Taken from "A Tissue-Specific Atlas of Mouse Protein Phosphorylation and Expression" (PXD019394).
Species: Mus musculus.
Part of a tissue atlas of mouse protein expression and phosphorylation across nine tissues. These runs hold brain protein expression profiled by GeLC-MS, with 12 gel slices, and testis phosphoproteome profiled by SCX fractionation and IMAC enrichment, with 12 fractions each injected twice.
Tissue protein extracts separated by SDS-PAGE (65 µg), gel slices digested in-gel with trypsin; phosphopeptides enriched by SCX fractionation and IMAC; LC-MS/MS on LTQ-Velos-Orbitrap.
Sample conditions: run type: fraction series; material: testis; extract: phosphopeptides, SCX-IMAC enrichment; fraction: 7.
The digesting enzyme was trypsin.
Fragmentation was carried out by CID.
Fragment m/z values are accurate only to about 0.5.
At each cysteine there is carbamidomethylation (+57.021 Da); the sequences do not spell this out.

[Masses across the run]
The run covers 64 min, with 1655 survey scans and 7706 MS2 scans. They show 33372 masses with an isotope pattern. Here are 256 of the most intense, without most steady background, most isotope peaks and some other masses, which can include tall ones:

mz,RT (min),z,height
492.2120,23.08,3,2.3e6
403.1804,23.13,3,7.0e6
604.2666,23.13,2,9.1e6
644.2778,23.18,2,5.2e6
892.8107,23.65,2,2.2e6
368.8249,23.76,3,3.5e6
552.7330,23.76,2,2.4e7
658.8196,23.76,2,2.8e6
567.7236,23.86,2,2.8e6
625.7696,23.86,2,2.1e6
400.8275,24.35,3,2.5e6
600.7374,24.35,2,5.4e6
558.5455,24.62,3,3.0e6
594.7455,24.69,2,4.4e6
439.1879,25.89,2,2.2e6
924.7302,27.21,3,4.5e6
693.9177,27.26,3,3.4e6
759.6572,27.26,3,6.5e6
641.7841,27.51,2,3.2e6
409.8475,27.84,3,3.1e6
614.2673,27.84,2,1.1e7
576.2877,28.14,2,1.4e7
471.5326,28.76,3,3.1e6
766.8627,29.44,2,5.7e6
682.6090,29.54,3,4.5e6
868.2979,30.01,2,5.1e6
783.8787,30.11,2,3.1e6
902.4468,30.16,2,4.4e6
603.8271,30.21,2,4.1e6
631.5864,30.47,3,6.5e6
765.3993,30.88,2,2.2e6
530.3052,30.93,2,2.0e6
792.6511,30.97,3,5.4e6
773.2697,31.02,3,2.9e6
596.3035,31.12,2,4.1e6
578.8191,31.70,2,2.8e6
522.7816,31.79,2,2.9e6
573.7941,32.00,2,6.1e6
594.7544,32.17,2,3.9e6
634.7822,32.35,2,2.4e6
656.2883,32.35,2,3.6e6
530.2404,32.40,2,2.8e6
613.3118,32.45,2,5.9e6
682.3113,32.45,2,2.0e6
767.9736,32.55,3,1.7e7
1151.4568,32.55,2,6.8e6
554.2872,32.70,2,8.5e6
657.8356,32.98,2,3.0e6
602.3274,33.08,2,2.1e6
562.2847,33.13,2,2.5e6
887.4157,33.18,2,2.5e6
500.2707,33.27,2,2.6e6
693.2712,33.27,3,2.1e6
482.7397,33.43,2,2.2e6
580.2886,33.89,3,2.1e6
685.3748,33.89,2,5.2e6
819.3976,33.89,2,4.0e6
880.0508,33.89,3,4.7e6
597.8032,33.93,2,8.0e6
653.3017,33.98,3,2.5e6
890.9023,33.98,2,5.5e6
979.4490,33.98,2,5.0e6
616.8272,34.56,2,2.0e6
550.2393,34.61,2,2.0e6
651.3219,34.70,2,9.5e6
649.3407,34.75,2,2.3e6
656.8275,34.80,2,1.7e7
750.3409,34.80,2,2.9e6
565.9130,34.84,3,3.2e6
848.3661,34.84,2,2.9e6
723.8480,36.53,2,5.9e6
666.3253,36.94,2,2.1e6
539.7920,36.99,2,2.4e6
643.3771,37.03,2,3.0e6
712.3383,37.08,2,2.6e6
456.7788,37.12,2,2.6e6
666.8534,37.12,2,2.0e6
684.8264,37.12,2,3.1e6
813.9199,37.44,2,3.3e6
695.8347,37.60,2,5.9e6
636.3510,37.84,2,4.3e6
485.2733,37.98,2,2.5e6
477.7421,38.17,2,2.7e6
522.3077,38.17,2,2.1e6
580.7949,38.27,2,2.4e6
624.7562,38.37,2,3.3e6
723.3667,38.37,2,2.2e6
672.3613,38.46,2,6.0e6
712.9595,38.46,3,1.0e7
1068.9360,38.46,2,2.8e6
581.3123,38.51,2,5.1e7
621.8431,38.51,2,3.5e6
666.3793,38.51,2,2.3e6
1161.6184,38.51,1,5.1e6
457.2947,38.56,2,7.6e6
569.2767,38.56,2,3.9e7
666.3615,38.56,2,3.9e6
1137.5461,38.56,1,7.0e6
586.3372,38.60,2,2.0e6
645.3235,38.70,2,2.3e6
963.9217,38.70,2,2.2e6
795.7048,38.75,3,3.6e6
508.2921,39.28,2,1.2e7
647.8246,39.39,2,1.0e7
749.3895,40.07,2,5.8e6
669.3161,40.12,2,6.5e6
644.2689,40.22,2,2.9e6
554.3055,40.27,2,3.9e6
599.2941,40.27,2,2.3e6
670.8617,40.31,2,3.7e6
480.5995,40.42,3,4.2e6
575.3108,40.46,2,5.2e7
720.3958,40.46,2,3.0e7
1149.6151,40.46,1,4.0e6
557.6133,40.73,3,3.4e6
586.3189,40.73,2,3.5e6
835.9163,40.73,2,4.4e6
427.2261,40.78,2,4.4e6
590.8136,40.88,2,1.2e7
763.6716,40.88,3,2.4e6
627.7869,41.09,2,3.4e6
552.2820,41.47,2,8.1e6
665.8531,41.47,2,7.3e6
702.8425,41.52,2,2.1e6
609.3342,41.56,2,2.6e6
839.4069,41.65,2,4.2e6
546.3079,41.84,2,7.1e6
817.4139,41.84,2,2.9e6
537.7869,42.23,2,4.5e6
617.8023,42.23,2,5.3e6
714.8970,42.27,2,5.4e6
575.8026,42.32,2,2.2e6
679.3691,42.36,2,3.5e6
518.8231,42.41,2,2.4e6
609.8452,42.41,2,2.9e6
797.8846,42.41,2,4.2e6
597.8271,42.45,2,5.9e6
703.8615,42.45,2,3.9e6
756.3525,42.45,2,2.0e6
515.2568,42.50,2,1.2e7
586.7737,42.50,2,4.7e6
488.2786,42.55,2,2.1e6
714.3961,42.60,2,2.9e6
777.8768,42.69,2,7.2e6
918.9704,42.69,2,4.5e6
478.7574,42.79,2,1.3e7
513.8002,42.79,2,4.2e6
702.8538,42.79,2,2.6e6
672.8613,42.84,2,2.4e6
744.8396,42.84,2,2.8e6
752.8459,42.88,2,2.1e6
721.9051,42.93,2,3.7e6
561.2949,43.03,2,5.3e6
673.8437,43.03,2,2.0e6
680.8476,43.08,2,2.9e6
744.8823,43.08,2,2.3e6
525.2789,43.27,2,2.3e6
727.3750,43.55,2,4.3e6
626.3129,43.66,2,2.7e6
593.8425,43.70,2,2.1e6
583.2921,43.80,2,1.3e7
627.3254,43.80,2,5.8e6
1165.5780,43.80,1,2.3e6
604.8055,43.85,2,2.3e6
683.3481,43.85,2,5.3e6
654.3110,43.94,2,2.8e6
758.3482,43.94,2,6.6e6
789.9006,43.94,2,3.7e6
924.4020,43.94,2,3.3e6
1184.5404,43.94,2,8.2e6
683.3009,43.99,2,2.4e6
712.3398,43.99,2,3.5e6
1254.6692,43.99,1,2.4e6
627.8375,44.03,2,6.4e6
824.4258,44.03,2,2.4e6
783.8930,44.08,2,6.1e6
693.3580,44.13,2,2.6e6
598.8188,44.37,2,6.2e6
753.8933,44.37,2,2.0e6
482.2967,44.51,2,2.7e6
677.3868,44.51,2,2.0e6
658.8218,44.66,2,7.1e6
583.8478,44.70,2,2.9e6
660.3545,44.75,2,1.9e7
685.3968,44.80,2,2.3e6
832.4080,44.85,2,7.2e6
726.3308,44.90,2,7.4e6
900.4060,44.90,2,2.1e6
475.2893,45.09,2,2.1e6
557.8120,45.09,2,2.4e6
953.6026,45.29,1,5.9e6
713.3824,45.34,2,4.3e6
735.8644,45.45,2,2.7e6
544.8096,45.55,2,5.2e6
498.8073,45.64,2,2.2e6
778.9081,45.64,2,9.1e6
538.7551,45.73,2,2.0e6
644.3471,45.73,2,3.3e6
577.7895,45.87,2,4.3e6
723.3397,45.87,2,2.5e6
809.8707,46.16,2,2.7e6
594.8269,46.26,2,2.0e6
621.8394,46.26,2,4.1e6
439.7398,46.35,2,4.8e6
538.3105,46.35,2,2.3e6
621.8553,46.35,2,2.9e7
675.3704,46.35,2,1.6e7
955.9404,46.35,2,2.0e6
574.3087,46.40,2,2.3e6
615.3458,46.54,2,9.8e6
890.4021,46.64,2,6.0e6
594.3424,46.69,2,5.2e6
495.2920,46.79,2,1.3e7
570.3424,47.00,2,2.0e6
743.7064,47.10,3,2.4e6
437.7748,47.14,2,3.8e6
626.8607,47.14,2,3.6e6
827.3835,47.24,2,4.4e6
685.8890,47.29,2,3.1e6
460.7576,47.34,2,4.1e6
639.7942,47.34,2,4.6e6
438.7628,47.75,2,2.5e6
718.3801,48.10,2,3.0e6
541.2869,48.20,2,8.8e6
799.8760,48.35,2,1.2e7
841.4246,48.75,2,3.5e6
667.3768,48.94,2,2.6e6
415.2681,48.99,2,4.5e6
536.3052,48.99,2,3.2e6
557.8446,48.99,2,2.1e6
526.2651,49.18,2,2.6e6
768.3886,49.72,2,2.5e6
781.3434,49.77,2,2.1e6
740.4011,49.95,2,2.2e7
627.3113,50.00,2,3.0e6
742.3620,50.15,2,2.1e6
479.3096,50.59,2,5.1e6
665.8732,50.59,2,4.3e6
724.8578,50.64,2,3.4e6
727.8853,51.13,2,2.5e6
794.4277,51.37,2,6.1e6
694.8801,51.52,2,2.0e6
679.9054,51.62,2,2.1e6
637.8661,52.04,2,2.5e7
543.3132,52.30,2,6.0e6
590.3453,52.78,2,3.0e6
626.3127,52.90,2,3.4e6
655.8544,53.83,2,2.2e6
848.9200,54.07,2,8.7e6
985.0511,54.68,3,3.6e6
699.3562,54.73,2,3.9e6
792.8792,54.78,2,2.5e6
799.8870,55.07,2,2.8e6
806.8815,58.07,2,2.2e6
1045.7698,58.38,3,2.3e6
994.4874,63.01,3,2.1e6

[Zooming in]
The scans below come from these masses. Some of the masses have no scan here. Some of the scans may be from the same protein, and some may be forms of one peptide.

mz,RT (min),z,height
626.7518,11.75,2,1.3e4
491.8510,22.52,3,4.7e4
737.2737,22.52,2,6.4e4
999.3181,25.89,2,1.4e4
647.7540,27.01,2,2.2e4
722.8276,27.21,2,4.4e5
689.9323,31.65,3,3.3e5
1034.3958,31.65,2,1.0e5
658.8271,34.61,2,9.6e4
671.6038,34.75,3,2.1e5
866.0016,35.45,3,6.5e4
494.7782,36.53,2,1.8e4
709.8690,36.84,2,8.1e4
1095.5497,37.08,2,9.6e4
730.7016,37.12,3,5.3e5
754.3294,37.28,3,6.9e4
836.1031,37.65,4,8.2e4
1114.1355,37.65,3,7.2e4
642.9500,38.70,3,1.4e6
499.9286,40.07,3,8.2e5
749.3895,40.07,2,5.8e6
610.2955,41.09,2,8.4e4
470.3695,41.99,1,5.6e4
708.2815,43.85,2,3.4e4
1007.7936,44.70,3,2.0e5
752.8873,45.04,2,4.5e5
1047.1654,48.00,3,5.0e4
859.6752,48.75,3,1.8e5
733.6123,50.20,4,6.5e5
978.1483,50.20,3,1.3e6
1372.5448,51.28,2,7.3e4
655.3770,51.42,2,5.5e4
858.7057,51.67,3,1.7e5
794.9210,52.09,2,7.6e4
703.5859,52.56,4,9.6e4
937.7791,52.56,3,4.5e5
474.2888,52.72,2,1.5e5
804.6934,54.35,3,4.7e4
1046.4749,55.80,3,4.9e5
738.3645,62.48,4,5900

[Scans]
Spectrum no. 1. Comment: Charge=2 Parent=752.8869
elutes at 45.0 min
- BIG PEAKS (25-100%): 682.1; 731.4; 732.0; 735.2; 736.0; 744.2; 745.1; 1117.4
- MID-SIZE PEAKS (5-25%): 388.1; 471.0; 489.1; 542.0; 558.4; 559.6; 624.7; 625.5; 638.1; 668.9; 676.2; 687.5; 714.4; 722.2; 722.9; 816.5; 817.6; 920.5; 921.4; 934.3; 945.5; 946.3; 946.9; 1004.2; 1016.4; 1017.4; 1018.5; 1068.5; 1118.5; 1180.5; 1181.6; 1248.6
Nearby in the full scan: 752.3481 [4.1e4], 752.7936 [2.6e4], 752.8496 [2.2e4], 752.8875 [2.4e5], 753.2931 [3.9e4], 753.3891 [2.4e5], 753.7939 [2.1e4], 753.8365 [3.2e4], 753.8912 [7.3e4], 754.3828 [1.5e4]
Explained peaks:
558.4	y5
687.5	y6
816.5	y7
945.5	y8
1016.4	y9
1248.6	y11
624.7	y11++
682.1	y12++
489.1	b4
1004.2	b9
471.0	b4-H2O
542.0	b5-H2O
388.1	b3 or y3
1117.4	y10 or b10
744.2	p-H2O++
817.6	y7 isotope
946.3	y8 isotope
1017.4	y9 isotope
Leading candidate: (+43.01)-VNMTAEEEGLLKK
Estimated confidence: probable, 85%

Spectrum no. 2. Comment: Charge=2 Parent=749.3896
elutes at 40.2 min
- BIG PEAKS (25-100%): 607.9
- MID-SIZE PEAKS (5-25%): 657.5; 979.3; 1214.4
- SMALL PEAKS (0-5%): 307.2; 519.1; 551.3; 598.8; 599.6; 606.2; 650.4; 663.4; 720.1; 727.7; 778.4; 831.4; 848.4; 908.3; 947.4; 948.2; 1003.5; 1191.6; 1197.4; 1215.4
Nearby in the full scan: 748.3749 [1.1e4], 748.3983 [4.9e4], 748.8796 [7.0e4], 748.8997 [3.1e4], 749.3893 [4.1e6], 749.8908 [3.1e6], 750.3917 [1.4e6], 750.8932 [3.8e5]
Explained peaks:
519.1	y4
606.2	y5
848.4	y7
947.4	y8
1214.4	y11
607.9	y11++
657.5	y12++
551.3	b6
650.4	b7
778.4	b8
1191.6	b12
598.8	y11-H2O++
948.2	y8 isotope
1215.4	y11 isotope
Leading candidate: AIVPGIVQNSPDCK
Estimated confidence: secure, 99%

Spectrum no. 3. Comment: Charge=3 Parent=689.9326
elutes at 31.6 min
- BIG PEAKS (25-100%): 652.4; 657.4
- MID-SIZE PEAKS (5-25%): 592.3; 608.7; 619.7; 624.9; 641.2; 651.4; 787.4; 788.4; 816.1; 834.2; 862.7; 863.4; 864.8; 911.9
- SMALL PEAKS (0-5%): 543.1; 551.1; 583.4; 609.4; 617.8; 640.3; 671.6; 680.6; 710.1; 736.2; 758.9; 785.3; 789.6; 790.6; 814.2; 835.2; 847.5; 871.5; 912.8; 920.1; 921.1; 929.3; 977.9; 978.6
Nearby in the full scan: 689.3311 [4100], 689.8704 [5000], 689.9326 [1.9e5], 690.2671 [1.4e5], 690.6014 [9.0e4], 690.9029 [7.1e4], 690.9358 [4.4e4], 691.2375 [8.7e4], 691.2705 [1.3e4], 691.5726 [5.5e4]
Explained peaks:
787.4	y7
617.8	y10++
758.9	y12++
864.8	y14++
977.9	y16++
652.4	y16+++
834.2	b7
911.9	b15++
736.2	b7-H3PO4
592.3	b10-H3PO4++
862.7	b15-H3PO4++
816.1	y14-H3PO4++ or y13++
657.4	p-H3PO4+++
788.4	y7 isotope
835.2	b7 isotope
Leading candidate: IPEPDS(+79.97)DEHT(+79.97)PAEDEVK
Estimated confidence: secure, 99%

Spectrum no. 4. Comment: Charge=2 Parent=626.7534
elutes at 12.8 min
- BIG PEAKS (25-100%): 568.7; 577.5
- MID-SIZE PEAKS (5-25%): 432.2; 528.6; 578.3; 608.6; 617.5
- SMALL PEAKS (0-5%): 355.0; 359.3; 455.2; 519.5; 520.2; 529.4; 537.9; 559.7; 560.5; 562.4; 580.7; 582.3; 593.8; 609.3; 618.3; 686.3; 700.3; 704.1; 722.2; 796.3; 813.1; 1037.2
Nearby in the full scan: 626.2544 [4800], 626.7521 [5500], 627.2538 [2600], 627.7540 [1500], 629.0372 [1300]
Explained peaks:
359.3	y3
700.3	y6
519.5	y9++
455.2	b5-H3PO4
796.3	b8-H3PO4
577.5	p-H3PO4++
617.5	p-H2O++
Leading candidate: KSGS(+79.97)ISSS(+79.97)PSR
Estimated confidence: uncertain, 40%
Alternatives: KS(+79.97)GSISSS(+79.97)PSR (outside chance, 20%); KSGS(+79.97)ISS(+79.97)SPSR (outside chance, 10%); KSGS(+79.97)IS(+79.97)SSPSR (outside chance, 5%)

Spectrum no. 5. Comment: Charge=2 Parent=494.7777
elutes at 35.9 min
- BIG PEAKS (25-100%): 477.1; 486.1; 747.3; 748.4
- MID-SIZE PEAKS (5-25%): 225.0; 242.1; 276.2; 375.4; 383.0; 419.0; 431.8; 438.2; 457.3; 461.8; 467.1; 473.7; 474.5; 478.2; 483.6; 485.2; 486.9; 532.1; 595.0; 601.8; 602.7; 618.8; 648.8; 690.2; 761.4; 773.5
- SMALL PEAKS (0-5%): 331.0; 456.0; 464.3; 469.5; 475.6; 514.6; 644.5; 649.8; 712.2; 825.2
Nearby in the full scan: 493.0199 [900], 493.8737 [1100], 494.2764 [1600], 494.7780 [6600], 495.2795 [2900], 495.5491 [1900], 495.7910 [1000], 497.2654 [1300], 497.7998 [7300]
Explained peaks:
747.3	y7
438.2	y8++
242.1	b2
225.0	b2-NH3
712.2	b7-NH3
486.1	p-H2O++
748.4	y7 isotope
Leading candidate: LQGEMVAIK
Estimated confidence: favoured, 70%

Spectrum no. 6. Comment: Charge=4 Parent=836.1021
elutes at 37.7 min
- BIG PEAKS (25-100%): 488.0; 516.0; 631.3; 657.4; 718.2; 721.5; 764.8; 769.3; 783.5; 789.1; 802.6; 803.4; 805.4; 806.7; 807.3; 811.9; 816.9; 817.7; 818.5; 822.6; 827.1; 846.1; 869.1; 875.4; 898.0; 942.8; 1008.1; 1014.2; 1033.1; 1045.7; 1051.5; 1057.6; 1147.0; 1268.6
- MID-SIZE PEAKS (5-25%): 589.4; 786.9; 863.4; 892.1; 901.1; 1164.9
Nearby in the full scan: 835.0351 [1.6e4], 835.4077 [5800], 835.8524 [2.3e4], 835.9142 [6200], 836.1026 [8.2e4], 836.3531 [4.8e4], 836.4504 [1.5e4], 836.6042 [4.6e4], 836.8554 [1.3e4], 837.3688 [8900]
Explained peaks:
631.3	y6
718.2	y7
805.4	y8
589.4	y12++
811.9	y16++
1045.7	y19++
1057.6	y29+++
1147.0	b20++
1268.6	b23++
846.1	b23+++
1014.2	b28+++
Leading candidate: GLNEEVVTGS(+79.97)GKNS(+79.97)WKSETEGGESSDSQGPK with an M+1 precursor
Estimated confidence: outside chance, 20%
Alternatives: GLNEEVVT(+79.97)GSGKNS(+79.97)WKSETEGGESSDSQGPK with an M+1 precursor (outside chance, 20%); GLNEEVVT(+79.97)GS(+79.97)GKNSWKSETEGGESSDSQGPK with an M+1 precursor (outside chance, 10%); GLNEEVVTGS(+79.97)GKNSWKS(+79.97)ETEGGESSDSQGPK with an M+1 precursor (outside chance, 10%)

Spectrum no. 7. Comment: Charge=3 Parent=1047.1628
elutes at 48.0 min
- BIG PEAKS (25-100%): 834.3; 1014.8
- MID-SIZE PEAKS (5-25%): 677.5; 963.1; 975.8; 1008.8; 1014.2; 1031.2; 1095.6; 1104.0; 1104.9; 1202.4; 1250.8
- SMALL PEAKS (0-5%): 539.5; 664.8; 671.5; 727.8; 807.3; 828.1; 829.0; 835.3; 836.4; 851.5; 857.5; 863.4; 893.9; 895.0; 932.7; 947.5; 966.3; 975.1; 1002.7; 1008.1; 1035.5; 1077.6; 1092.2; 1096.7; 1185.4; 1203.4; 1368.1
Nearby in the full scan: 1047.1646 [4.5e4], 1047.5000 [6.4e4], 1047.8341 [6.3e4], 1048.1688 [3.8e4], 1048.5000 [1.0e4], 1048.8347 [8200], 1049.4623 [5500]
Explained peaks: nothing assigned
Leading candidate: unknown

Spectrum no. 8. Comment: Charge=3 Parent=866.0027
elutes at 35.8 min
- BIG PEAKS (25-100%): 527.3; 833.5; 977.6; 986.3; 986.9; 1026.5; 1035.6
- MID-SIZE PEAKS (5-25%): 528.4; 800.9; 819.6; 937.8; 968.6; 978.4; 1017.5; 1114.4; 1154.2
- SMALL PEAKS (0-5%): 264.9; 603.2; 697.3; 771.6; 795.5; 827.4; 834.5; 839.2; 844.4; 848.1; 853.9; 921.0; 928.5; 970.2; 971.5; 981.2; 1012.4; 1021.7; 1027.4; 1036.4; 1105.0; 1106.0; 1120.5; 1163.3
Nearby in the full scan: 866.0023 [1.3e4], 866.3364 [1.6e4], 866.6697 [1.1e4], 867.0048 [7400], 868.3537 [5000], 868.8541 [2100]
Explained peaks:
527.3	y5
697.3	y7
603.2	b5
1120.5	b10
1035.6	b18++
795.5	y8-NH3
986.3	b18-H3PO4++
1026.5	b18-H2O++
977.6	a9
968.6	y10-H3PO4 or y17++
833.5	p-H3PO4+++
528.4	y5 isotope
Leading candidate: KSNCLGTDEDS(+79.97)QDSS(+79.97)DGIPSAPR
Estimated confidence: outside chance, 25%
Alternatives: KSNCLGTDEDS(+79.97)QDS(+79.97)SDGIPSAPR (outside chance, 20%); KSNCLGTDEDSQDS(+79.97)S(+79.97)DGIPSAPR (outside chance, 15%); KS(+79.97)NCLGTDEDSQDSS(+79.97)DGIPSAPR (outside chance, 5%)

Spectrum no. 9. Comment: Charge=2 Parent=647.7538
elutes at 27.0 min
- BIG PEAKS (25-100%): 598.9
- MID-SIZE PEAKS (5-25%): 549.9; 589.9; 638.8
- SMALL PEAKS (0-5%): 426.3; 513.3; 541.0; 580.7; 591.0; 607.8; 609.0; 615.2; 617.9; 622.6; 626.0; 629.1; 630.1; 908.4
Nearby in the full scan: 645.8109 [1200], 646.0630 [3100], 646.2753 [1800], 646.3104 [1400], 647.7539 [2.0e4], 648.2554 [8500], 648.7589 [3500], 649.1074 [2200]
Explained peaks:
426.3	b4-H3PO4
513.3	b5-H3PO4
908.4	b8-H3PO4
598.9	p-H3PO4++
638.8	p-H2O++
Leading candidate: RSIS(+79.97)SPS(+79.97)MNR
Estimated confidence: outside chance, 25%
Alternatives: RS(+79.97)ISSPS(+79.97)MNR (outside chance, 20%); RSISS(+79.97)PS(+79.97)MNR (outside chance, 20%); RSIS(+79.97)S(+79.97)PSMNR (outside chance, 15%)

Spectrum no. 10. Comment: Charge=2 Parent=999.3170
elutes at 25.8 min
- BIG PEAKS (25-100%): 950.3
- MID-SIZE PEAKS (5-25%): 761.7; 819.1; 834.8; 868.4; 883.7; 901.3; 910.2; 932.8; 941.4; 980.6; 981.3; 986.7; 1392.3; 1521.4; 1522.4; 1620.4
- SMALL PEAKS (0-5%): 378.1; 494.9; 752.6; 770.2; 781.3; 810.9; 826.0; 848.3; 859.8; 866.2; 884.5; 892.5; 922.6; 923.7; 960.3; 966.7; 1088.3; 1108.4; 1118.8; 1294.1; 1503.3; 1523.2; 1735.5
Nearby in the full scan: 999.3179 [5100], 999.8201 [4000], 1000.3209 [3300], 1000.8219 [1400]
Explained peaks:
378.1	y3
1088.3	y9
494.9	b5
781.3	b9
910.2	b10
1392.3	b14
1521.4	b15
1620.4	b16
1735.5	b17
868.4	b17++
932.8	b18++
1108.4	b12-H3PO4
1294.1	b14-H3PO4
819.1	b17-H3PO4++
883.7	b18-H3PO4++
950.3	p-H3PO4++
Leading candidate: RGGGS(+79.97)GGGDES(+79.97)EGEEVDED
Estimated confidence: secure, 99%

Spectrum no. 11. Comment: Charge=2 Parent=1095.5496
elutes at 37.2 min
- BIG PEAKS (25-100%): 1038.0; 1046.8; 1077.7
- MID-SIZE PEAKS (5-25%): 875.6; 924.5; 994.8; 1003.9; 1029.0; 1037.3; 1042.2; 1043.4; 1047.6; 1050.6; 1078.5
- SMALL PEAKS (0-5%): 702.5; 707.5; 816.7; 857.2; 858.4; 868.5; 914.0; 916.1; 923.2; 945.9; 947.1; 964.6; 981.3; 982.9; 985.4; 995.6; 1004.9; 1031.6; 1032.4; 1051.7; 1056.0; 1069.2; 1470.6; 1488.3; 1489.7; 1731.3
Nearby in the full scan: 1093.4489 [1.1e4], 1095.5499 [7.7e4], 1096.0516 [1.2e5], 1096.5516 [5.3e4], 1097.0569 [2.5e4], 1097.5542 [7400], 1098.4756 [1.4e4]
Explained peaks:
702.5	y6
924.5	y17++
868.5	b10
875.6	y17-H3PO4++
964.6	b11-NH3
1050.6	b12-H3PO4
1470.6	b15-H2O
923.2	b19-H3PO4++
1046.8	p-H3PO4++
1051.7	b12-H3PO4 isotope
Leading candidate: IAGTPGTGGRLS(+79.97)PENNQVLTK
Estimated confidence: secure, 98%

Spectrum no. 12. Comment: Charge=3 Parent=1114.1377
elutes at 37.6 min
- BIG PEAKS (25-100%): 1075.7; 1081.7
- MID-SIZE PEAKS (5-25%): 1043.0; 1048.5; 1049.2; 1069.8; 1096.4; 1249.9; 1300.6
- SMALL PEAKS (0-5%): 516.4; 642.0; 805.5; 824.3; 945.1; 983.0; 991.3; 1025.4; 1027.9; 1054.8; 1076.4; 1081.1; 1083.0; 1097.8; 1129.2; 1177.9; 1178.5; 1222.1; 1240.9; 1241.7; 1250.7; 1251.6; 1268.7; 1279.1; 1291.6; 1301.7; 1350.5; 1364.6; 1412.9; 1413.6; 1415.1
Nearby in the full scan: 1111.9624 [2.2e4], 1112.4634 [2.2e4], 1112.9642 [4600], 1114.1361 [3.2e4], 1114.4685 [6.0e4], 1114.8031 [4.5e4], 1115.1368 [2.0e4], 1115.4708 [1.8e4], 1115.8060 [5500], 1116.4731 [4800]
Explained peaks:
516.4	y5
805.5	y8
991.3	y10
1048.5	y11
945.1	y17++
1300.6	y24++
1129.2	y21-H3PO4++
1251.6	y24-H3PO4++
1415.1	y27-H3PO4++
983.0	b18-H3PO4++
1081.7	p-H3PO4+++
Leading candidate: GLNEEVVTGSGKNS(+79.97)WKS(+79.97)ETEGGESSDSQGPK
Estimated confidence: uncertain, 45%
Alternatives: GLNEEVVTGS(+79.97)GKNSWKS(+79.97)ETEGGESSDSQGPK (outside chance, 15%); GLNEEVVTGS(+79.97)GKNS(+79.97)WKSETEGGESSDSQGPK (outside chance, 10%)

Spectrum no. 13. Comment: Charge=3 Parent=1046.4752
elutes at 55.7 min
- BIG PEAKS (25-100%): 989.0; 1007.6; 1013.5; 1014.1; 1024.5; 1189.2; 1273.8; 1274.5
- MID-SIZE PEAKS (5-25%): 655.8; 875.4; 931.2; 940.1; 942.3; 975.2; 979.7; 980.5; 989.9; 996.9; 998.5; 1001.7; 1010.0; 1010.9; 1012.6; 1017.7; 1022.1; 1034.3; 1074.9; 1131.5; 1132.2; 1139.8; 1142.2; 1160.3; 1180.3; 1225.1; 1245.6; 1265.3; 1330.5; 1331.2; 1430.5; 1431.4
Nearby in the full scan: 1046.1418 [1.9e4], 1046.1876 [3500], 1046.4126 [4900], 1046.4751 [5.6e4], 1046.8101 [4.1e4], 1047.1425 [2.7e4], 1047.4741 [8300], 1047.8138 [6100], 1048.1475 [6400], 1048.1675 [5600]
Explained peaks:
942.3	y7
655.8	y10++
989.0	y16++
1024.5	y17++
1074.9	y18++
1131.5	y19++
1189.2	y20++
1245.6	y21++
1274.5	y22++
1330.5	y23++
875.4	b8
931.2	y15-H2O++
1225.1	y22-H3PO4++
940.1	y16-H3PO4++ or y15++
1013.5	p-H3PO4+++
Leading candidate: LYSLLGIDLTAPSNNSS(+79.97)PRDS(+79.97)PCKENK with an M+1 precursor
Estimated confidence: uncertain, 55%
Alternatives: LYSLLGIDLTAPS(+79.97)NNSSPRDS(+79.97)PCKENK with an M+1 precursor (outside chance, 20%); LYSLLGIDLTAPSNNS(+79.97)SPRDS(+79.97)PCKENK with an M+1 precursor (outside chance, 10%)

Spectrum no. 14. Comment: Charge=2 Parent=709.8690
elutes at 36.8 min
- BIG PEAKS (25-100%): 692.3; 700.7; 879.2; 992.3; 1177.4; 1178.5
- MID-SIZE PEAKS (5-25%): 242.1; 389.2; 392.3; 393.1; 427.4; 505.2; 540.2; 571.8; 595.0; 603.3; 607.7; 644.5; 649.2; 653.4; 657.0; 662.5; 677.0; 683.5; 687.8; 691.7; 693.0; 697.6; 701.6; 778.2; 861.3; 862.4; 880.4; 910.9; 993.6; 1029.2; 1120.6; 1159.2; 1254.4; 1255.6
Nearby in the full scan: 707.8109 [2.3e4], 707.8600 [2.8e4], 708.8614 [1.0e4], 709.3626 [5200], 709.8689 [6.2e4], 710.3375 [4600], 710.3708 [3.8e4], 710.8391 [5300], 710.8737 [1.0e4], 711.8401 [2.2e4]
Explained peaks:
505.2	y4
649.2	y6
778.2	y7
879.2	y8
992.3	y9
1120.6	y10
1177.4	y11
653.4	y12++
427.4	b4
540.2	b5
861.3	y8-H2O
862.4	y8-NH3
1254.4	b12-H2O
1255.6	b12-NH3
242.1	b2 or y2-H2O
700.7	p-H2O++
880.4	y8 isotope
1178.5	y11 isotope
Leading candidate: LQGQITEGSNMIK
Estimated confidence: secure, 99%

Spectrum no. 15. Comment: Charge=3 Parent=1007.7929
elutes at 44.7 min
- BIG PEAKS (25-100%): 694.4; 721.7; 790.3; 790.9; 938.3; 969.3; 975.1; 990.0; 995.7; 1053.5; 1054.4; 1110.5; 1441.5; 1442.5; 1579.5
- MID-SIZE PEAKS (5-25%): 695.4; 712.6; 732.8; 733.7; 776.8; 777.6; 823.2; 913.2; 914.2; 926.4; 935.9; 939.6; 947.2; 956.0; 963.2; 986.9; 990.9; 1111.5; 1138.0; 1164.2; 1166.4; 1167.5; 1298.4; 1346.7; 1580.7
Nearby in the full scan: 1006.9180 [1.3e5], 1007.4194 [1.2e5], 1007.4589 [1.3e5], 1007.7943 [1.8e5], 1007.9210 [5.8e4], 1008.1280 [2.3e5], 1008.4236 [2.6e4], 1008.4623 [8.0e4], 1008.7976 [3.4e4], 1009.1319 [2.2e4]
Explained peaks:
694.4	y6
823.2	y7
1053.5	y9
1110.5	y10
1441.5	y13
721.7	y13++
1138.0	y20++
1346.7	y24++
913.2	b8
733.7	b13++
1579.5	b14
956.0	b17++
1164.2	b21++
935.9	b18-H3PO4++
790.3	b14++ or b15-H3PO4++
975.1	p-H3PO4+++
695.4	y6 isotope
914.2	b8 isotope
1111.5	y10 isotope
1442.5	y13 isotope
1580.7	b14 isotope
Leading candidate: LSQSSQDS(+79.97)SPVRNLPSFGTEEPAYSTR with an M+1 precursor
Estimated confidence: outside chance, 30%
Alternatives: LSQSSQDSS(+79.97)PVRNLPSFGTEEPAYSTR with an M+1 precursor (outside chance, 30%); LSQSS(+79.97)QDSSPVRNLPSFGTEEPAYSTR with an M+1 precursor (outside chance, 10%); LSQS(+79.97)SQDSSPVRNLPSFGTEEPAYSTR with an M+1 precursor (outside chance, 10%)

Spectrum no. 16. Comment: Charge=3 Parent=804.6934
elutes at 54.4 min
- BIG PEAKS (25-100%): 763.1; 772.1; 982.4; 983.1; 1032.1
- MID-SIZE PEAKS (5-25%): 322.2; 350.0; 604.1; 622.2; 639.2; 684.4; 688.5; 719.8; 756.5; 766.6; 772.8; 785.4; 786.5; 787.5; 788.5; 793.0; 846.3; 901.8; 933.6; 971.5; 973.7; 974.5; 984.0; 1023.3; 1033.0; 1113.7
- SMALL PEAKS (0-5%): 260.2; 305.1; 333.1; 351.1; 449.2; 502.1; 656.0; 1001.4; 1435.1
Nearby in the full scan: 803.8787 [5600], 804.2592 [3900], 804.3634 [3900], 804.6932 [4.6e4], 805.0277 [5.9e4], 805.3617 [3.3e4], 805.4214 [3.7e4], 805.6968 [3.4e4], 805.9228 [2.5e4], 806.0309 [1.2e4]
Explained peaks:
785.4	y6
1001.4	y8
763.1	y13++
846.3	y14++
982.4	y17++
1032.1	y18++
1113.7	y19++
350.0	b2
449.2	b3
933.6	y17-H3PO4++
973.7	y17-H2O++
1023.3	y18-H2O++
322.2	a2
772.1	p-H3PO4+++
786.5	y6 isotope
Leading candidate: WYVGSQS(+79.97)PSSHDSEPWTILR
Estimated confidence: probable, 90%

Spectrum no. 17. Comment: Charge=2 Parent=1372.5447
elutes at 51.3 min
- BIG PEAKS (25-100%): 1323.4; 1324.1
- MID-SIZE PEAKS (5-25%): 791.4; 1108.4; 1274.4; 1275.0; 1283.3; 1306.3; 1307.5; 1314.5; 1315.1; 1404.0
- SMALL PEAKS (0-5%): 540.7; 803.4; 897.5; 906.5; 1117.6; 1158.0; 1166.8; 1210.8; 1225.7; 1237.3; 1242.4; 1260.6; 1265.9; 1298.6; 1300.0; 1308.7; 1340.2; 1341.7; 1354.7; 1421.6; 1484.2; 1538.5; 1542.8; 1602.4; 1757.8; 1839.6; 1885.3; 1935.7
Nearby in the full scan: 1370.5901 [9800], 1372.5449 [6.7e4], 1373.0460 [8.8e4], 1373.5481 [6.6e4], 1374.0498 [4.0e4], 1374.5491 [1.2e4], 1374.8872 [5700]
Explained peaks:
791.4	y7
906.5	y8
1108.4	y10
1237.3	y11
897.5	b8
1225.7	b10
1306.3	y12-H3PO4
1421.6	y13-H3PO4
1602.4	y14-H3PO4
1117.6	y20-H3PO4++
1242.4	b11-H3PO4
1538.5	b13-H3PO4
1935.7	b16-H2O
1323.4	p-H3PO4++
1307.5	y12-H3PO4 isotope
Leading candidate: LLWKPSGDFT(+79.97)DS(+79.97)ESDDFEEPGGR
Estimated confidence: favoured, 65%
Alternatives: LLWKPS(+79.97)GDFTDS(+79.97)ESDDFEEPGGR (outside chance, 20%)

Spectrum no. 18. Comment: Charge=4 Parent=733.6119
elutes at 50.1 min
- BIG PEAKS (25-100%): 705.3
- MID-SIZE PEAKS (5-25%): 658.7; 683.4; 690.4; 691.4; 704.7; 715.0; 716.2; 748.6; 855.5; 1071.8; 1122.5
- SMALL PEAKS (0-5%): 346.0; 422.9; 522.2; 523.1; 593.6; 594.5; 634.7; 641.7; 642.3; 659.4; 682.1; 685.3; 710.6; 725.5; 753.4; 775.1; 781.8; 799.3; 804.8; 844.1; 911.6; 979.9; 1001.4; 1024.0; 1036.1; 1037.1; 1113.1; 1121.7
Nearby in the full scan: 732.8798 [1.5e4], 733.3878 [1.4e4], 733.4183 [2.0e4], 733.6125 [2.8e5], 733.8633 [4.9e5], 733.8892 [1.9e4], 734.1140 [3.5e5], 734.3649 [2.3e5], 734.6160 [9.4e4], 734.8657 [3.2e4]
Explained peaks:
522.2	y4
690.4	y6
704.7	b14-H3PO4++ or y14-H2O++
Leading candidate: ALS(+79.97)PAAPRPSRGPS(+79.97)PGPELAATPASIFR
Estimated confidence: uncertain, 55%
Alternatives: ALS(+79.97)PAAPRPSRGPSPGPELAAT(+79.97)PASIFR (outside chance, 15%); ALS(+79.97)PAAPRPS(+79.97)RGPSPGPELAATPASIFR (outside chance, 10%)

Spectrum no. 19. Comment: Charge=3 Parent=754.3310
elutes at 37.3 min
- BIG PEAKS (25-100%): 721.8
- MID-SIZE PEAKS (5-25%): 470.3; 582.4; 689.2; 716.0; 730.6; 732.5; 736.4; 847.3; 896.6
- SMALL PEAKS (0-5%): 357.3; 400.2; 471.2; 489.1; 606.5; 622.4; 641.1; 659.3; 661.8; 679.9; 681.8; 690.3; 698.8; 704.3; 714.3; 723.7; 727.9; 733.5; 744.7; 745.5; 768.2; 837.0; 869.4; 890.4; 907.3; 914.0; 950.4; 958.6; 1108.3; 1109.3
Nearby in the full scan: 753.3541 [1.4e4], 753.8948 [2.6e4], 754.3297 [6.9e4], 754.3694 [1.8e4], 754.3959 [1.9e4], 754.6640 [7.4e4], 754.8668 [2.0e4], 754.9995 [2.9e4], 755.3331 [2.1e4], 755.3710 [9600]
Explained peaks:
730.6	y14++
622.4	y17+++
698.8	y20+++
896.6	b17++
400.2	b5-H3PO4
704.3	b7-H3PO4
847.3	b17-H3PO4++
721.8	p-H3PO4+++
Leading candidate: S(+79.97)GGDTHS(+79.97)PPRGLGPSIDTPPR
Estimated confidence: favoured, 65%
Alternatives: SGGDT(+79.97)HS(+79.97)PPRGLGPSIDTPPR (outside chance, 20%)

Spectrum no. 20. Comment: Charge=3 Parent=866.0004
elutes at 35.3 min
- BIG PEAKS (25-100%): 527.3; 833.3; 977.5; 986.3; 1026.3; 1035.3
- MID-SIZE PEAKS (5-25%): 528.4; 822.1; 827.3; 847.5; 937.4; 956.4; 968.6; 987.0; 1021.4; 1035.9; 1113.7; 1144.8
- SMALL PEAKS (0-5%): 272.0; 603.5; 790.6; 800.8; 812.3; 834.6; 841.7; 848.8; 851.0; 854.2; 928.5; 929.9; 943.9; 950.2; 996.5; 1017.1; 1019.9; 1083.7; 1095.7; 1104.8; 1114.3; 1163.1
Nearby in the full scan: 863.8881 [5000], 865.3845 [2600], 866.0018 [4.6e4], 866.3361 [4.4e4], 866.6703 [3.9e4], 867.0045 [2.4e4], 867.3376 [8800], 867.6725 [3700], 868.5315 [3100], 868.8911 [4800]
Explained peaks:
272.0	y2
527.3	y5
956.4	b8
968.6	y10-H3PO4
929.9	b17-H3PO4++
986.3	b18-H3PO4++
1026.3	b18-H2O++
1114.3	b21-H3PO4++
1035.3	b18++ or b19-H3PO4++
833.3	p-H3PO4+++
528.4	y5 isotope
Leading candidate: KS(+79.97)NCLGTDEDSQDSS(+79.97)DGIPSAPR
Estimated confidence: outside chance, 35%
Alternatives: KS(+79.97)NCLGTDEDSQDS(+79.97)SDGIPSAPR (outside chance, 20%); KSNCLGT(+79.97)DEDSQDSS(+79.97)DGIPSAPR (outside chance, 10%); KSNCLGT(+79.97)DEDSQDS(+79.97)SDGIPSAPR (outside chance, 10%)

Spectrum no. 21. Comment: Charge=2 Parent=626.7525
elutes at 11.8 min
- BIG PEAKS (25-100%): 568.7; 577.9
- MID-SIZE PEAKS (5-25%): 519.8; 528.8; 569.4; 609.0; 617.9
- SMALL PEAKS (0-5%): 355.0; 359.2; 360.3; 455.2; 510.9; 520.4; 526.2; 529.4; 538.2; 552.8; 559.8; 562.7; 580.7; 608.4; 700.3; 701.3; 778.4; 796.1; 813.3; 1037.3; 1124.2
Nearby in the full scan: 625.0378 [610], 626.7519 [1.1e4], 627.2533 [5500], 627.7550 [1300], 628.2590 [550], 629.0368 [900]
Explained peaks:
359.2	y3
526.2	y4
700.3	y6
455.2	b5-H3PO4
577.9	p-H3PO4++
617.9	p-H2O++
360.3	y3 isotope
701.3	y6 isotope
Leading candidate: KSGS(+79.97)ISSS(+79.97)PSR
Estimated confidence: uncertain, 55%
Alternatives: KS(+79.97)GSISSS(+79.97)PSR (outside chance, 30%); KSGSISS(+79.97)S(+79.97)PSR (outside chance, 5%)

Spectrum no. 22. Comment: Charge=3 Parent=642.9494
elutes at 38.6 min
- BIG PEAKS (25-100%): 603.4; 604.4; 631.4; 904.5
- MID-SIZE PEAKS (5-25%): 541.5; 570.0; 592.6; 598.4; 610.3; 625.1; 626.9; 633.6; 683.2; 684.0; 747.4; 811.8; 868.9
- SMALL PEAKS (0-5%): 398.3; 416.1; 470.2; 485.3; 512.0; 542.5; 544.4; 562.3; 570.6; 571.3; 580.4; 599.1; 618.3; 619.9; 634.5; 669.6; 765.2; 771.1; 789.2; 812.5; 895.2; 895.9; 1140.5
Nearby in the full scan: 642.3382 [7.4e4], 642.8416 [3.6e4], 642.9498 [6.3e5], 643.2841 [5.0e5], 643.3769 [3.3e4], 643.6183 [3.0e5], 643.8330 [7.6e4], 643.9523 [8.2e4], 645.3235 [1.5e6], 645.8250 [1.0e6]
Explained peaks:
562.3	y5
398.3	b3
570.0	b9++
626.9	b10++
683.2	b11++
747.4	b12++
811.8	b13++
868.9	b14++
904.5	b15++
603.4	b15+++
485.3	b8-H3PO4++
Leading candidate: RLKS(+79.97)STS(+79.97)FANIQENAT
Estimated confidence: uncertain, 40%
Alternatives: RLKSS(+79.97)TS(+79.97)FANIQENAT (outside chance, 20%); RLKS(+79.97)ST(+79.97)SFANIQENAT (outside chance, 15%); RLKS(+79.97)S(+79.97)TSFANIQENAT (outside chance, 10%)

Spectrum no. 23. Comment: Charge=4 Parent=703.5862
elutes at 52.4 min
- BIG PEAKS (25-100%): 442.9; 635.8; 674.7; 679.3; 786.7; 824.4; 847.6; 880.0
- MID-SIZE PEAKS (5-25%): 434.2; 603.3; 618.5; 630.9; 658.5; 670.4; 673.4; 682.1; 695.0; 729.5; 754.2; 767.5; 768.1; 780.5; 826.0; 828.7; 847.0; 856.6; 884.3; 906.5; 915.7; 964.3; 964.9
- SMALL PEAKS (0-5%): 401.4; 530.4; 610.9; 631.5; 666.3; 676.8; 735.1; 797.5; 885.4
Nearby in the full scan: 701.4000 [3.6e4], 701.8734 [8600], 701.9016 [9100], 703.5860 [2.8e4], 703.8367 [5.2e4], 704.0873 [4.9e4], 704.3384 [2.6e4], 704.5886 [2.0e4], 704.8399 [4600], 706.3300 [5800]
Explained peaks:
401.4	y3
530.4	y4
884.3	y7
442.9	y7++
797.5	y13++
826.0	y14++
767.5	y19+++
786.7	y20+++
824.4	y21+++
880.0	b23+++
915.7	b17-H3PO4++
658.5	y5 or b12++
964.3	b18-H3PO4++ or b17++
679.3	p-H3PO4++++
Leading candidate: S(+79.97)SSLGNS(+79.97)PDRGPLRPFVPEQELLR
Estimated confidence: outside chance, 30%
Alternatives: SS(+79.97)SLGNS(+79.97)PDRGPLRPFVPEQELLR (outside chance, 25%); SSS(+79.97)LGNS(+79.97)PDRGPLRPFVPEQELLR (outside chance, 25%); S(+79.97)SS(+79.97)LGNSPDRGPLRPFVPEQELLR (outside chance, 5%)

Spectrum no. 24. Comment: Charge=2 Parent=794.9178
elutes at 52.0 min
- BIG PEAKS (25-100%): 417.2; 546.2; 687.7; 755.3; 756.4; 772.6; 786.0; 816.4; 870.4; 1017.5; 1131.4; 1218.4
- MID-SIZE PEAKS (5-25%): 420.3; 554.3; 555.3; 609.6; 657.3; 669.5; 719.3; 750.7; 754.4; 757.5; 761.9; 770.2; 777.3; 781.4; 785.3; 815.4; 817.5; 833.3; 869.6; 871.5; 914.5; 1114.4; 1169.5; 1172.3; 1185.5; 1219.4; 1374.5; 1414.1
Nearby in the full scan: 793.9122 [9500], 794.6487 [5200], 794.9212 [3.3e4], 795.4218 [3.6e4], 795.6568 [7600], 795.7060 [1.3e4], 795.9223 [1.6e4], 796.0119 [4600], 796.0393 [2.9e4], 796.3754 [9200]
Explained peaks:
417.2	y3
546.2	y4
756.4	y6
870.4	y7
1017.5	y8
1131.4	y9
1218.4	y10
1374.5	y12
687.7	y12++
719.3	b7
833.3	b8
1114.4	y9-NH3
554.3	b6-H2O
815.4	b8-H2O
786.0	p-H2O++
757.5	y6 isotope
871.5	y7 isotope
1219.4	y10 isotope
Leading candidate: TIGVSNFNPLQ(+0.98)IER
Estimated confidence: secure, 98%

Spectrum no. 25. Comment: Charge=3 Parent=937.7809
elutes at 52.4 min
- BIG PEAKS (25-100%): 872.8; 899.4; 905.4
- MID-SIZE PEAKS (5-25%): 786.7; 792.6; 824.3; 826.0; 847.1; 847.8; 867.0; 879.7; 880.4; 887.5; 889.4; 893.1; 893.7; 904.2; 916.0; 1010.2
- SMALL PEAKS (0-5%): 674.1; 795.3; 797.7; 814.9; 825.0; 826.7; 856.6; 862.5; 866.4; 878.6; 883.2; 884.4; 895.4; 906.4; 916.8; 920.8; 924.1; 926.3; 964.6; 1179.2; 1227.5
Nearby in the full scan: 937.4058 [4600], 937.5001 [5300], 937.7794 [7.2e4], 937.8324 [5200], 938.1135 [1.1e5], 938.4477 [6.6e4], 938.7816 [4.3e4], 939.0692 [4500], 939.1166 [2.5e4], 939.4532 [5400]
Explained peaks:
884.4	y7
826.0	y14++
904.2	y15++
1010.2	y17++
1179.2	y20++
824.3	y21+++
847.1	b23-H3PO4+++ or y22-H2O+++
905.4	p-H3PO4+++
Leading candidate: S(+79.97)SSLGNS(+79.97)PDRGPLRPFVPEQELLR
Estimated confidence: outside chance, 35%
Alternatives: SS(+79.97)SLGNS(+79.97)PDRGPLRPFVPEQELLR (outside chance, 20%); SSS(+79.97)LGNS(+79.97)PDRGPLRPFVPEQELLR (outside chance, 20%)

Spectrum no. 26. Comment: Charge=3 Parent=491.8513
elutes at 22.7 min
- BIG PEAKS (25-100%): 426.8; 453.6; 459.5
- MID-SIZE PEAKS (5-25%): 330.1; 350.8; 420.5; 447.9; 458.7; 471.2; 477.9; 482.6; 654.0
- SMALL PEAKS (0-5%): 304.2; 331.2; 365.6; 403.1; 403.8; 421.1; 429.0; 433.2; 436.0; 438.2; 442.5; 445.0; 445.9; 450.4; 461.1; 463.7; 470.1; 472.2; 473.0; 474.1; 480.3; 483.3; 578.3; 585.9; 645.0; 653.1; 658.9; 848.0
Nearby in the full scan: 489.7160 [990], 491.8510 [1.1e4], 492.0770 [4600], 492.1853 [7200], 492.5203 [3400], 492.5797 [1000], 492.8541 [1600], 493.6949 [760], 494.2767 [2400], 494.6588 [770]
Explained peaks:
433.2	y3
450.4	b5
578.3	b6
585.9	b10++
459.5	p-H3PO4+++
Leading candidate: ALHGAQT(+79.97)S(+79.97)DEER
Estimated confidence: secure, 99%

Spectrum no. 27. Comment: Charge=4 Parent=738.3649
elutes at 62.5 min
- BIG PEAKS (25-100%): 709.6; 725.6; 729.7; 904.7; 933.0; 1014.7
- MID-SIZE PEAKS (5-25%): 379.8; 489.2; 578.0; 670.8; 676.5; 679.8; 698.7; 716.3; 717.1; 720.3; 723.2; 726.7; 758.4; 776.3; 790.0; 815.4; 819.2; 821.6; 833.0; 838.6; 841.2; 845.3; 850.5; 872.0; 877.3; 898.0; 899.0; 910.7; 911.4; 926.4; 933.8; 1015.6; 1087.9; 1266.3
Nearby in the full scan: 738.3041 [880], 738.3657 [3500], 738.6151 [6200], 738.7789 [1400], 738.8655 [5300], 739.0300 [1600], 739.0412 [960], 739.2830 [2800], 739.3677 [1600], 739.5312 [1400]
Explained peaks:
489.2	y4
776.3	y7
819.2	b14++
933.0	b16++
1014.7	b17++
821.6	b21+++
926.4	b24+++
758.4	y7-H2O
578.0	b10-H3PO4++
1266.3	b22-H2O++
Leading candidate: NKPLS(+79.97)PIKLT(+79.97)PTSVLDYFGTESVQR
Estimated confidence: favoured, 80%
Alternatives: NKPLS(+79.97)PIKLTPTS(+79.97)VLDYFGTESVQR (outside chance, 5%); NKPLS(+79.97)PIKLTPT(+79.97)SVLDYFGTESVQR (outside chance, 5%)

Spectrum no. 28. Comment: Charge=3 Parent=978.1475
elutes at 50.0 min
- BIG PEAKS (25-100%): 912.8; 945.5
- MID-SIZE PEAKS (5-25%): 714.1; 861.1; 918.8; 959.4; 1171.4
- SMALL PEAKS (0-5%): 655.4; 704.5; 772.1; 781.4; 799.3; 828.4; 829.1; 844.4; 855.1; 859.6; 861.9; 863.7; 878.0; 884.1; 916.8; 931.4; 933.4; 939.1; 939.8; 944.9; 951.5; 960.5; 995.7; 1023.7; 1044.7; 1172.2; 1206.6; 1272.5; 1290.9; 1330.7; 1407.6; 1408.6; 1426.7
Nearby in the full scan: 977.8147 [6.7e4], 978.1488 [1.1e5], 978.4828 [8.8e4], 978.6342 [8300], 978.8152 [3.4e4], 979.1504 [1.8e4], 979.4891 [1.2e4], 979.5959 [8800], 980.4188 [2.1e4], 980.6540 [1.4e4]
Explained peaks:
1426.7	y14
714.1	y14++
1044.7	y20++
1171.4	y22++
1206.6	y23++
1290.9	y25++
861.1	y25+++
1407.6	b14-H3PO4
704.5	b14-H3PO4++
945.5	p-H3PO4+++
1408.6	b14-H3PO4 isotope
Leading candidate: ALS(+79.97)PAAPRPSRGPS(+79.97)PGPELAATPASIFR with an M+1 precursor
Estimated confidence: favoured, 70%
Alternatives: ALS(+79.97)PAAPRPS(+79.97)RGPSPGPELAATPASIFR with an M+1 precursor (outside chance, 15%)

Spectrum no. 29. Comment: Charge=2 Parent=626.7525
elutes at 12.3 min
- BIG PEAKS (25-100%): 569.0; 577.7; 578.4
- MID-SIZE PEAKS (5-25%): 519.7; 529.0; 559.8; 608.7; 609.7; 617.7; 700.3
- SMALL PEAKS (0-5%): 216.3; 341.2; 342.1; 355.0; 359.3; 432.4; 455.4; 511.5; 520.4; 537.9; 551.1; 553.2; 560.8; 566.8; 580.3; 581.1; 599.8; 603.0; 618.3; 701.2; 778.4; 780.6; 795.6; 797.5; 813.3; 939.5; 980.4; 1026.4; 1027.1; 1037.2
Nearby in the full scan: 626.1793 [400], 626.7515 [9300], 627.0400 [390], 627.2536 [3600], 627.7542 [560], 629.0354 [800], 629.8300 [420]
Explained peaks:
359.3	y3
700.3	y6
813.3	y7
553.2	b5
939.5	y9-H3PO4
1026.4	y10-H3PO4
455.4	b5-H3PO4
577.7	p-H3PO4++
617.7	p-H2O++
701.2	y6 isotope
Leading candidate: KSGS(+79.97)ISSS(+79.97)PSR
Estimated confidence: favoured, 70%
Alternatives: KSGS(+79.97)ISS(+79.97)SPSR (outside chance, 10%); KS(+79.97)GSISSS(+79.97)PSR (outside chance, 5%)

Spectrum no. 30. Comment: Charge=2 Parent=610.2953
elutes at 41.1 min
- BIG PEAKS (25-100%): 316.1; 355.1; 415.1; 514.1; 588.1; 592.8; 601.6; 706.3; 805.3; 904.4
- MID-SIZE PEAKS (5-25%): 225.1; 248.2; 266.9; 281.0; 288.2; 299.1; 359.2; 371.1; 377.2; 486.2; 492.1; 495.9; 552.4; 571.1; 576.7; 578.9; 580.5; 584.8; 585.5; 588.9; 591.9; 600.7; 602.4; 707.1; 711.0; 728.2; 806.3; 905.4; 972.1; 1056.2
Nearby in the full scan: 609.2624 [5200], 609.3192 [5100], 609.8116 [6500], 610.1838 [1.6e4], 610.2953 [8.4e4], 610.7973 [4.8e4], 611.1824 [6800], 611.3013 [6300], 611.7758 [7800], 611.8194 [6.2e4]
Explained peaks:
248.2	y2
377.2	y3
492.1	y4
706.3	y6
805.3	y7
904.4	y8
316.1	b2
415.1	b3
514.1	b4
728.2	b6
359.2	y3-H2O
288.2	a2
486.2	a4
601.6	p-H2O++
707.1	y6 isotope
806.3	y7 isotope
905.4	y8 isotope
Leading candidate: WEVVVDDETK
Estimated confidence: secure, 99%

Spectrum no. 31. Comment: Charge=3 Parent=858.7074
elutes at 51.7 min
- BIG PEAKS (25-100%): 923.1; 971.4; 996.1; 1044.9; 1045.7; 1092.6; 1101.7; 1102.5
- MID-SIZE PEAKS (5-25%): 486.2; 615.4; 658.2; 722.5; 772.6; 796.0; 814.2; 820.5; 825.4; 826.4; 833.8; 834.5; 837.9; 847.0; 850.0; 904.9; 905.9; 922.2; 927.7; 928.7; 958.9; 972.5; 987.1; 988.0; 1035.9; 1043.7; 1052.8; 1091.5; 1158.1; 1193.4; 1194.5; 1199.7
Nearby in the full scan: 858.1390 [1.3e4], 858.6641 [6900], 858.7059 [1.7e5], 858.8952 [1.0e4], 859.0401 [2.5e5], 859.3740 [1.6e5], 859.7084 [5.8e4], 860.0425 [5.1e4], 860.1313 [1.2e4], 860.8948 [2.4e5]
Explained peaks:
1199.7	y10
722.5	y12++
971.4	y16++
1044.9	y17++
1101.7	y18++
1158.1	y19++
772.6	y19+++
1193.4	y20++
486.2	b5
958.9	b16++
996.1	y17-H3PO4++
1092.6	y18-H2O++
615.4	b6-H2O
658.2	y6 or y11++
826.4	p-H3PO4+++
Leading candidate: TSALLFSS(+79.97)DEEDQWNIADSHTK
Estimated confidence: favoured, 65%
Alternatives: TSALLFS(+79.97)SDEEDQWNIADSHTK (outside chance, 20%)

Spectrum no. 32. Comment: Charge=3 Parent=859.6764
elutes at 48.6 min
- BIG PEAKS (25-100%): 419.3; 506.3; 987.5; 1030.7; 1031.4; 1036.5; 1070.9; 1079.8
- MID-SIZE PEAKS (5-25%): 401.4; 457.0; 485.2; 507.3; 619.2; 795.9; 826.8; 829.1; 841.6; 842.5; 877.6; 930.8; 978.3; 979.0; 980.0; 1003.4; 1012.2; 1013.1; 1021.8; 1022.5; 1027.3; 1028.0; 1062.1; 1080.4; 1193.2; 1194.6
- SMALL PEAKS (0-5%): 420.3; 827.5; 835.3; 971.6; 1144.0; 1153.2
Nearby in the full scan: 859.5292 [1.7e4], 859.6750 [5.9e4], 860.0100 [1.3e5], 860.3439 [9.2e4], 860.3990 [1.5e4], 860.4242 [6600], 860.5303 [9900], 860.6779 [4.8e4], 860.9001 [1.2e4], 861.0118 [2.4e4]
Explained peaks:
419.3	y3
506.3	y4
877.6	y7
1194.6	y10
1012.2	y18++
1036.5	b18++
1080.4	b19++
401.4	y3-H2O
930.8	b17-H3PO4++
987.5	b18-H3PO4++
1027.3	b18-H2O++
1030.7	b19-H3PO4++
1070.9	b19-H2O++
1153.2	b21-H3PO4++
1193.2	b21-H2O++
420.3	y3 isotope
507.3	y4 isotope
Leading candidate: HS(+79.97)SYPAGTEEDEGMEEELSPFR
Estimated confidence: uncertain, 40%
Alternatives: HSS(+79.97)YPAGTEEDEGMEEELSPFR (outside chance, 35%); HSSYPAGT(+79.97)EEDEGMEEELSPFR (outside chance, 15%)

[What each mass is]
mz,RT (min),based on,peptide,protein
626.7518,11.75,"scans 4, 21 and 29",KSGS(+79.97)ISSS(+79.97)PSR (site uncertain),Lbr
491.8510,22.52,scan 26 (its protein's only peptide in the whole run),ALHGAQT(+79.97)S(+79.97)DEER,Slirp (rests on one peptide)
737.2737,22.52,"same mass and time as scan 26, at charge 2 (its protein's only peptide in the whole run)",ALHGAQT(+79.97)S(+79.97)DEER,Slirp (rests on one peptide)
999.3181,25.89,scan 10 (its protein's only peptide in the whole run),RGGGS(+79.97)GGGDES(+79.97)EGEEVDED,Purb (rests on one peptide)
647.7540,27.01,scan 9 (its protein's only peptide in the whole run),RSIS(+79.97)SPS(+79.97)MNR (only a guess),"Kif13b, if the peptide is right (rests on one peptide)"
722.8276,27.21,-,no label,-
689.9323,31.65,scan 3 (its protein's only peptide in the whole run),IPEPDS(+79.97)DEHT(+79.97)PAEDEVK,Nkapl (rests on one peptide)
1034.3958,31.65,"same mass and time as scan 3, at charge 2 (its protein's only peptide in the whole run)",IPEPDS(+79.97)DEHT(+79.97)PAEDEVK,Nkapl (rests on one peptide)
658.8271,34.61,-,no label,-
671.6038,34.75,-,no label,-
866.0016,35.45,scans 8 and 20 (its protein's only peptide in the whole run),KS(+79.97)NCLGTDEDSQDSS(+79.97)DGIPSAPR (only a guess),"Kat5, if the peptide is right (rests on one peptide)"
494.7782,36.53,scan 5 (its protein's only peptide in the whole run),LQGEMVAIK (uncertain),"Amhr2, if the peptide is right (rests on one peptide)"
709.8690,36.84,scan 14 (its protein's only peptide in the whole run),LQGQITEGSNMIK,Kat7 (rests on one peptide)
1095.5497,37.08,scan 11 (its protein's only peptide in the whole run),IAGTPGTGGRLS(+79.97)PENNQVLTK,Taf12 (rests on one peptide)
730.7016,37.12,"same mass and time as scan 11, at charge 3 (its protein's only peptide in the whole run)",IAGTPGTGGRLS(+79.97)PENNQVLTK,Taf12 (rests on one peptide)
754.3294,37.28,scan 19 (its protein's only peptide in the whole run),S(+79.97)GGDTHS(+79.97)PPRGLGPSIDTPPR (site uncertain),Srgap3 (rests on one peptide)
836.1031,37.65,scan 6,GLNEEVVTGS(+79.97)GKNS(+79.97)WKSETEGGESSDSQGPK with an M+1 precursor (only a guess),"Ddx4, if the peptide is right"
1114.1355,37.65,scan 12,GLNEEVVTGSGKNS(+79.97)WKS(+79.97)ETEGGESSDSQGPK (only a guess),"Ddx4, if the peptide is right"
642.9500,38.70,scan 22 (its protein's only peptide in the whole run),RLKS(+79.97)STS(+79.97)FANIQENAT (site uncertain),Ostm1 (rests on one peptide)
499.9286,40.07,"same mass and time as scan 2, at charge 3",AIVPGIVQNSPDCK,Ldhc
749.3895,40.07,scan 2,AIVPGIVQNSPDCK,Ldhc
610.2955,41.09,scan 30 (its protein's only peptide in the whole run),WEVVVDDETK,Taf7l2 (rests on one peptide)
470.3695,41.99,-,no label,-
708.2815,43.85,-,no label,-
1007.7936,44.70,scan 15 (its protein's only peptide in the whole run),LSQSSQDS(+79.97)SPVRNLPSFGTEEPAYSTR with an M+1 precursor (site uncertain),Kat7 (rests on one peptide)
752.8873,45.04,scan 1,(+43.01)-VNMTAEEEGLLKK,Ldhc
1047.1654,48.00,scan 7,no label,-
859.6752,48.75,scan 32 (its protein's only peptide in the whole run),HS(+79.97)SYPAGTEEDEGMEEELSPFR (site uncertain),Bad (rests on one peptide)
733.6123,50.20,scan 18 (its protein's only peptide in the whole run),ALS(+79.97)PAAPRPSRGPS(+79.97)PGPELAATPASIFR (uncertain),"Gas2l1, if the peptide is right (rests on one peptide)"
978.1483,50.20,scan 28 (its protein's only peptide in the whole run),ALS(+79.97)PAAPRPSRGPS(+79.97)PGPELAATPASIFR with an M+1 precursor (site uncertain),Gas2l1 (rests on one peptide)
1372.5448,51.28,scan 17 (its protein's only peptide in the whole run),LLWKPSGDFT(+79.97)DS(+79.97)ESDDFEEPGGR (site uncertain),Gpat2 (rests on one peptide)
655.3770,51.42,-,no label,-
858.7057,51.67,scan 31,TSALLFSS(+79.97)DEEDQWNIADSHTK (site uncertain),Washc2
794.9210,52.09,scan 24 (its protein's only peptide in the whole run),TIGVSNFNPLQ(+0.98)IER,Akr1b1 (rests on one peptide)
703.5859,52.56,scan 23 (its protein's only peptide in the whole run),S(+79.97)SSLGNS(+79.97)PDRGPLRPFVPEQELLR (site uncertain),Atat1 (rests on one peptide)
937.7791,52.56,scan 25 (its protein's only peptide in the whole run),S(+79.97)SSLGNS(+79.97)PDRGPLRPFVPEQELLR (only a guess),"Atat1, if the peptide is right (rests on one peptide)"
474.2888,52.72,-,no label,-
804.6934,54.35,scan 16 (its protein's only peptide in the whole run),WYVGSQS(+79.97)PSSHDSEPWTILR,Camsap1 (rests on one peptide)
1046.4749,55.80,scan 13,LYSLLGIDLTAPSNNSS(+79.97)PRDS(+79.97)PCKENK with an M+1 precursor (site uncertain),Sbno1
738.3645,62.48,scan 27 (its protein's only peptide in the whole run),NKPLS(+79.97)PIKLT(+79.97)PTSVLDYFGTESVQR (site uncertain),Rfc1 (rests on one peptide)

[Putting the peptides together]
- Scans 1 and 2: 2 peptides of L-lactate dehydrogenase C chain (Ldhc, P00342). These scans cover residues 119-132 and 306-318 of its 332 residues.
- Scans 14 and 15: 2 peptides of Histone acetyltransferase KAT7 (Kat7, Q5SVQ0). These scans cover residues 51-77 and 328-340 of its 613 residues.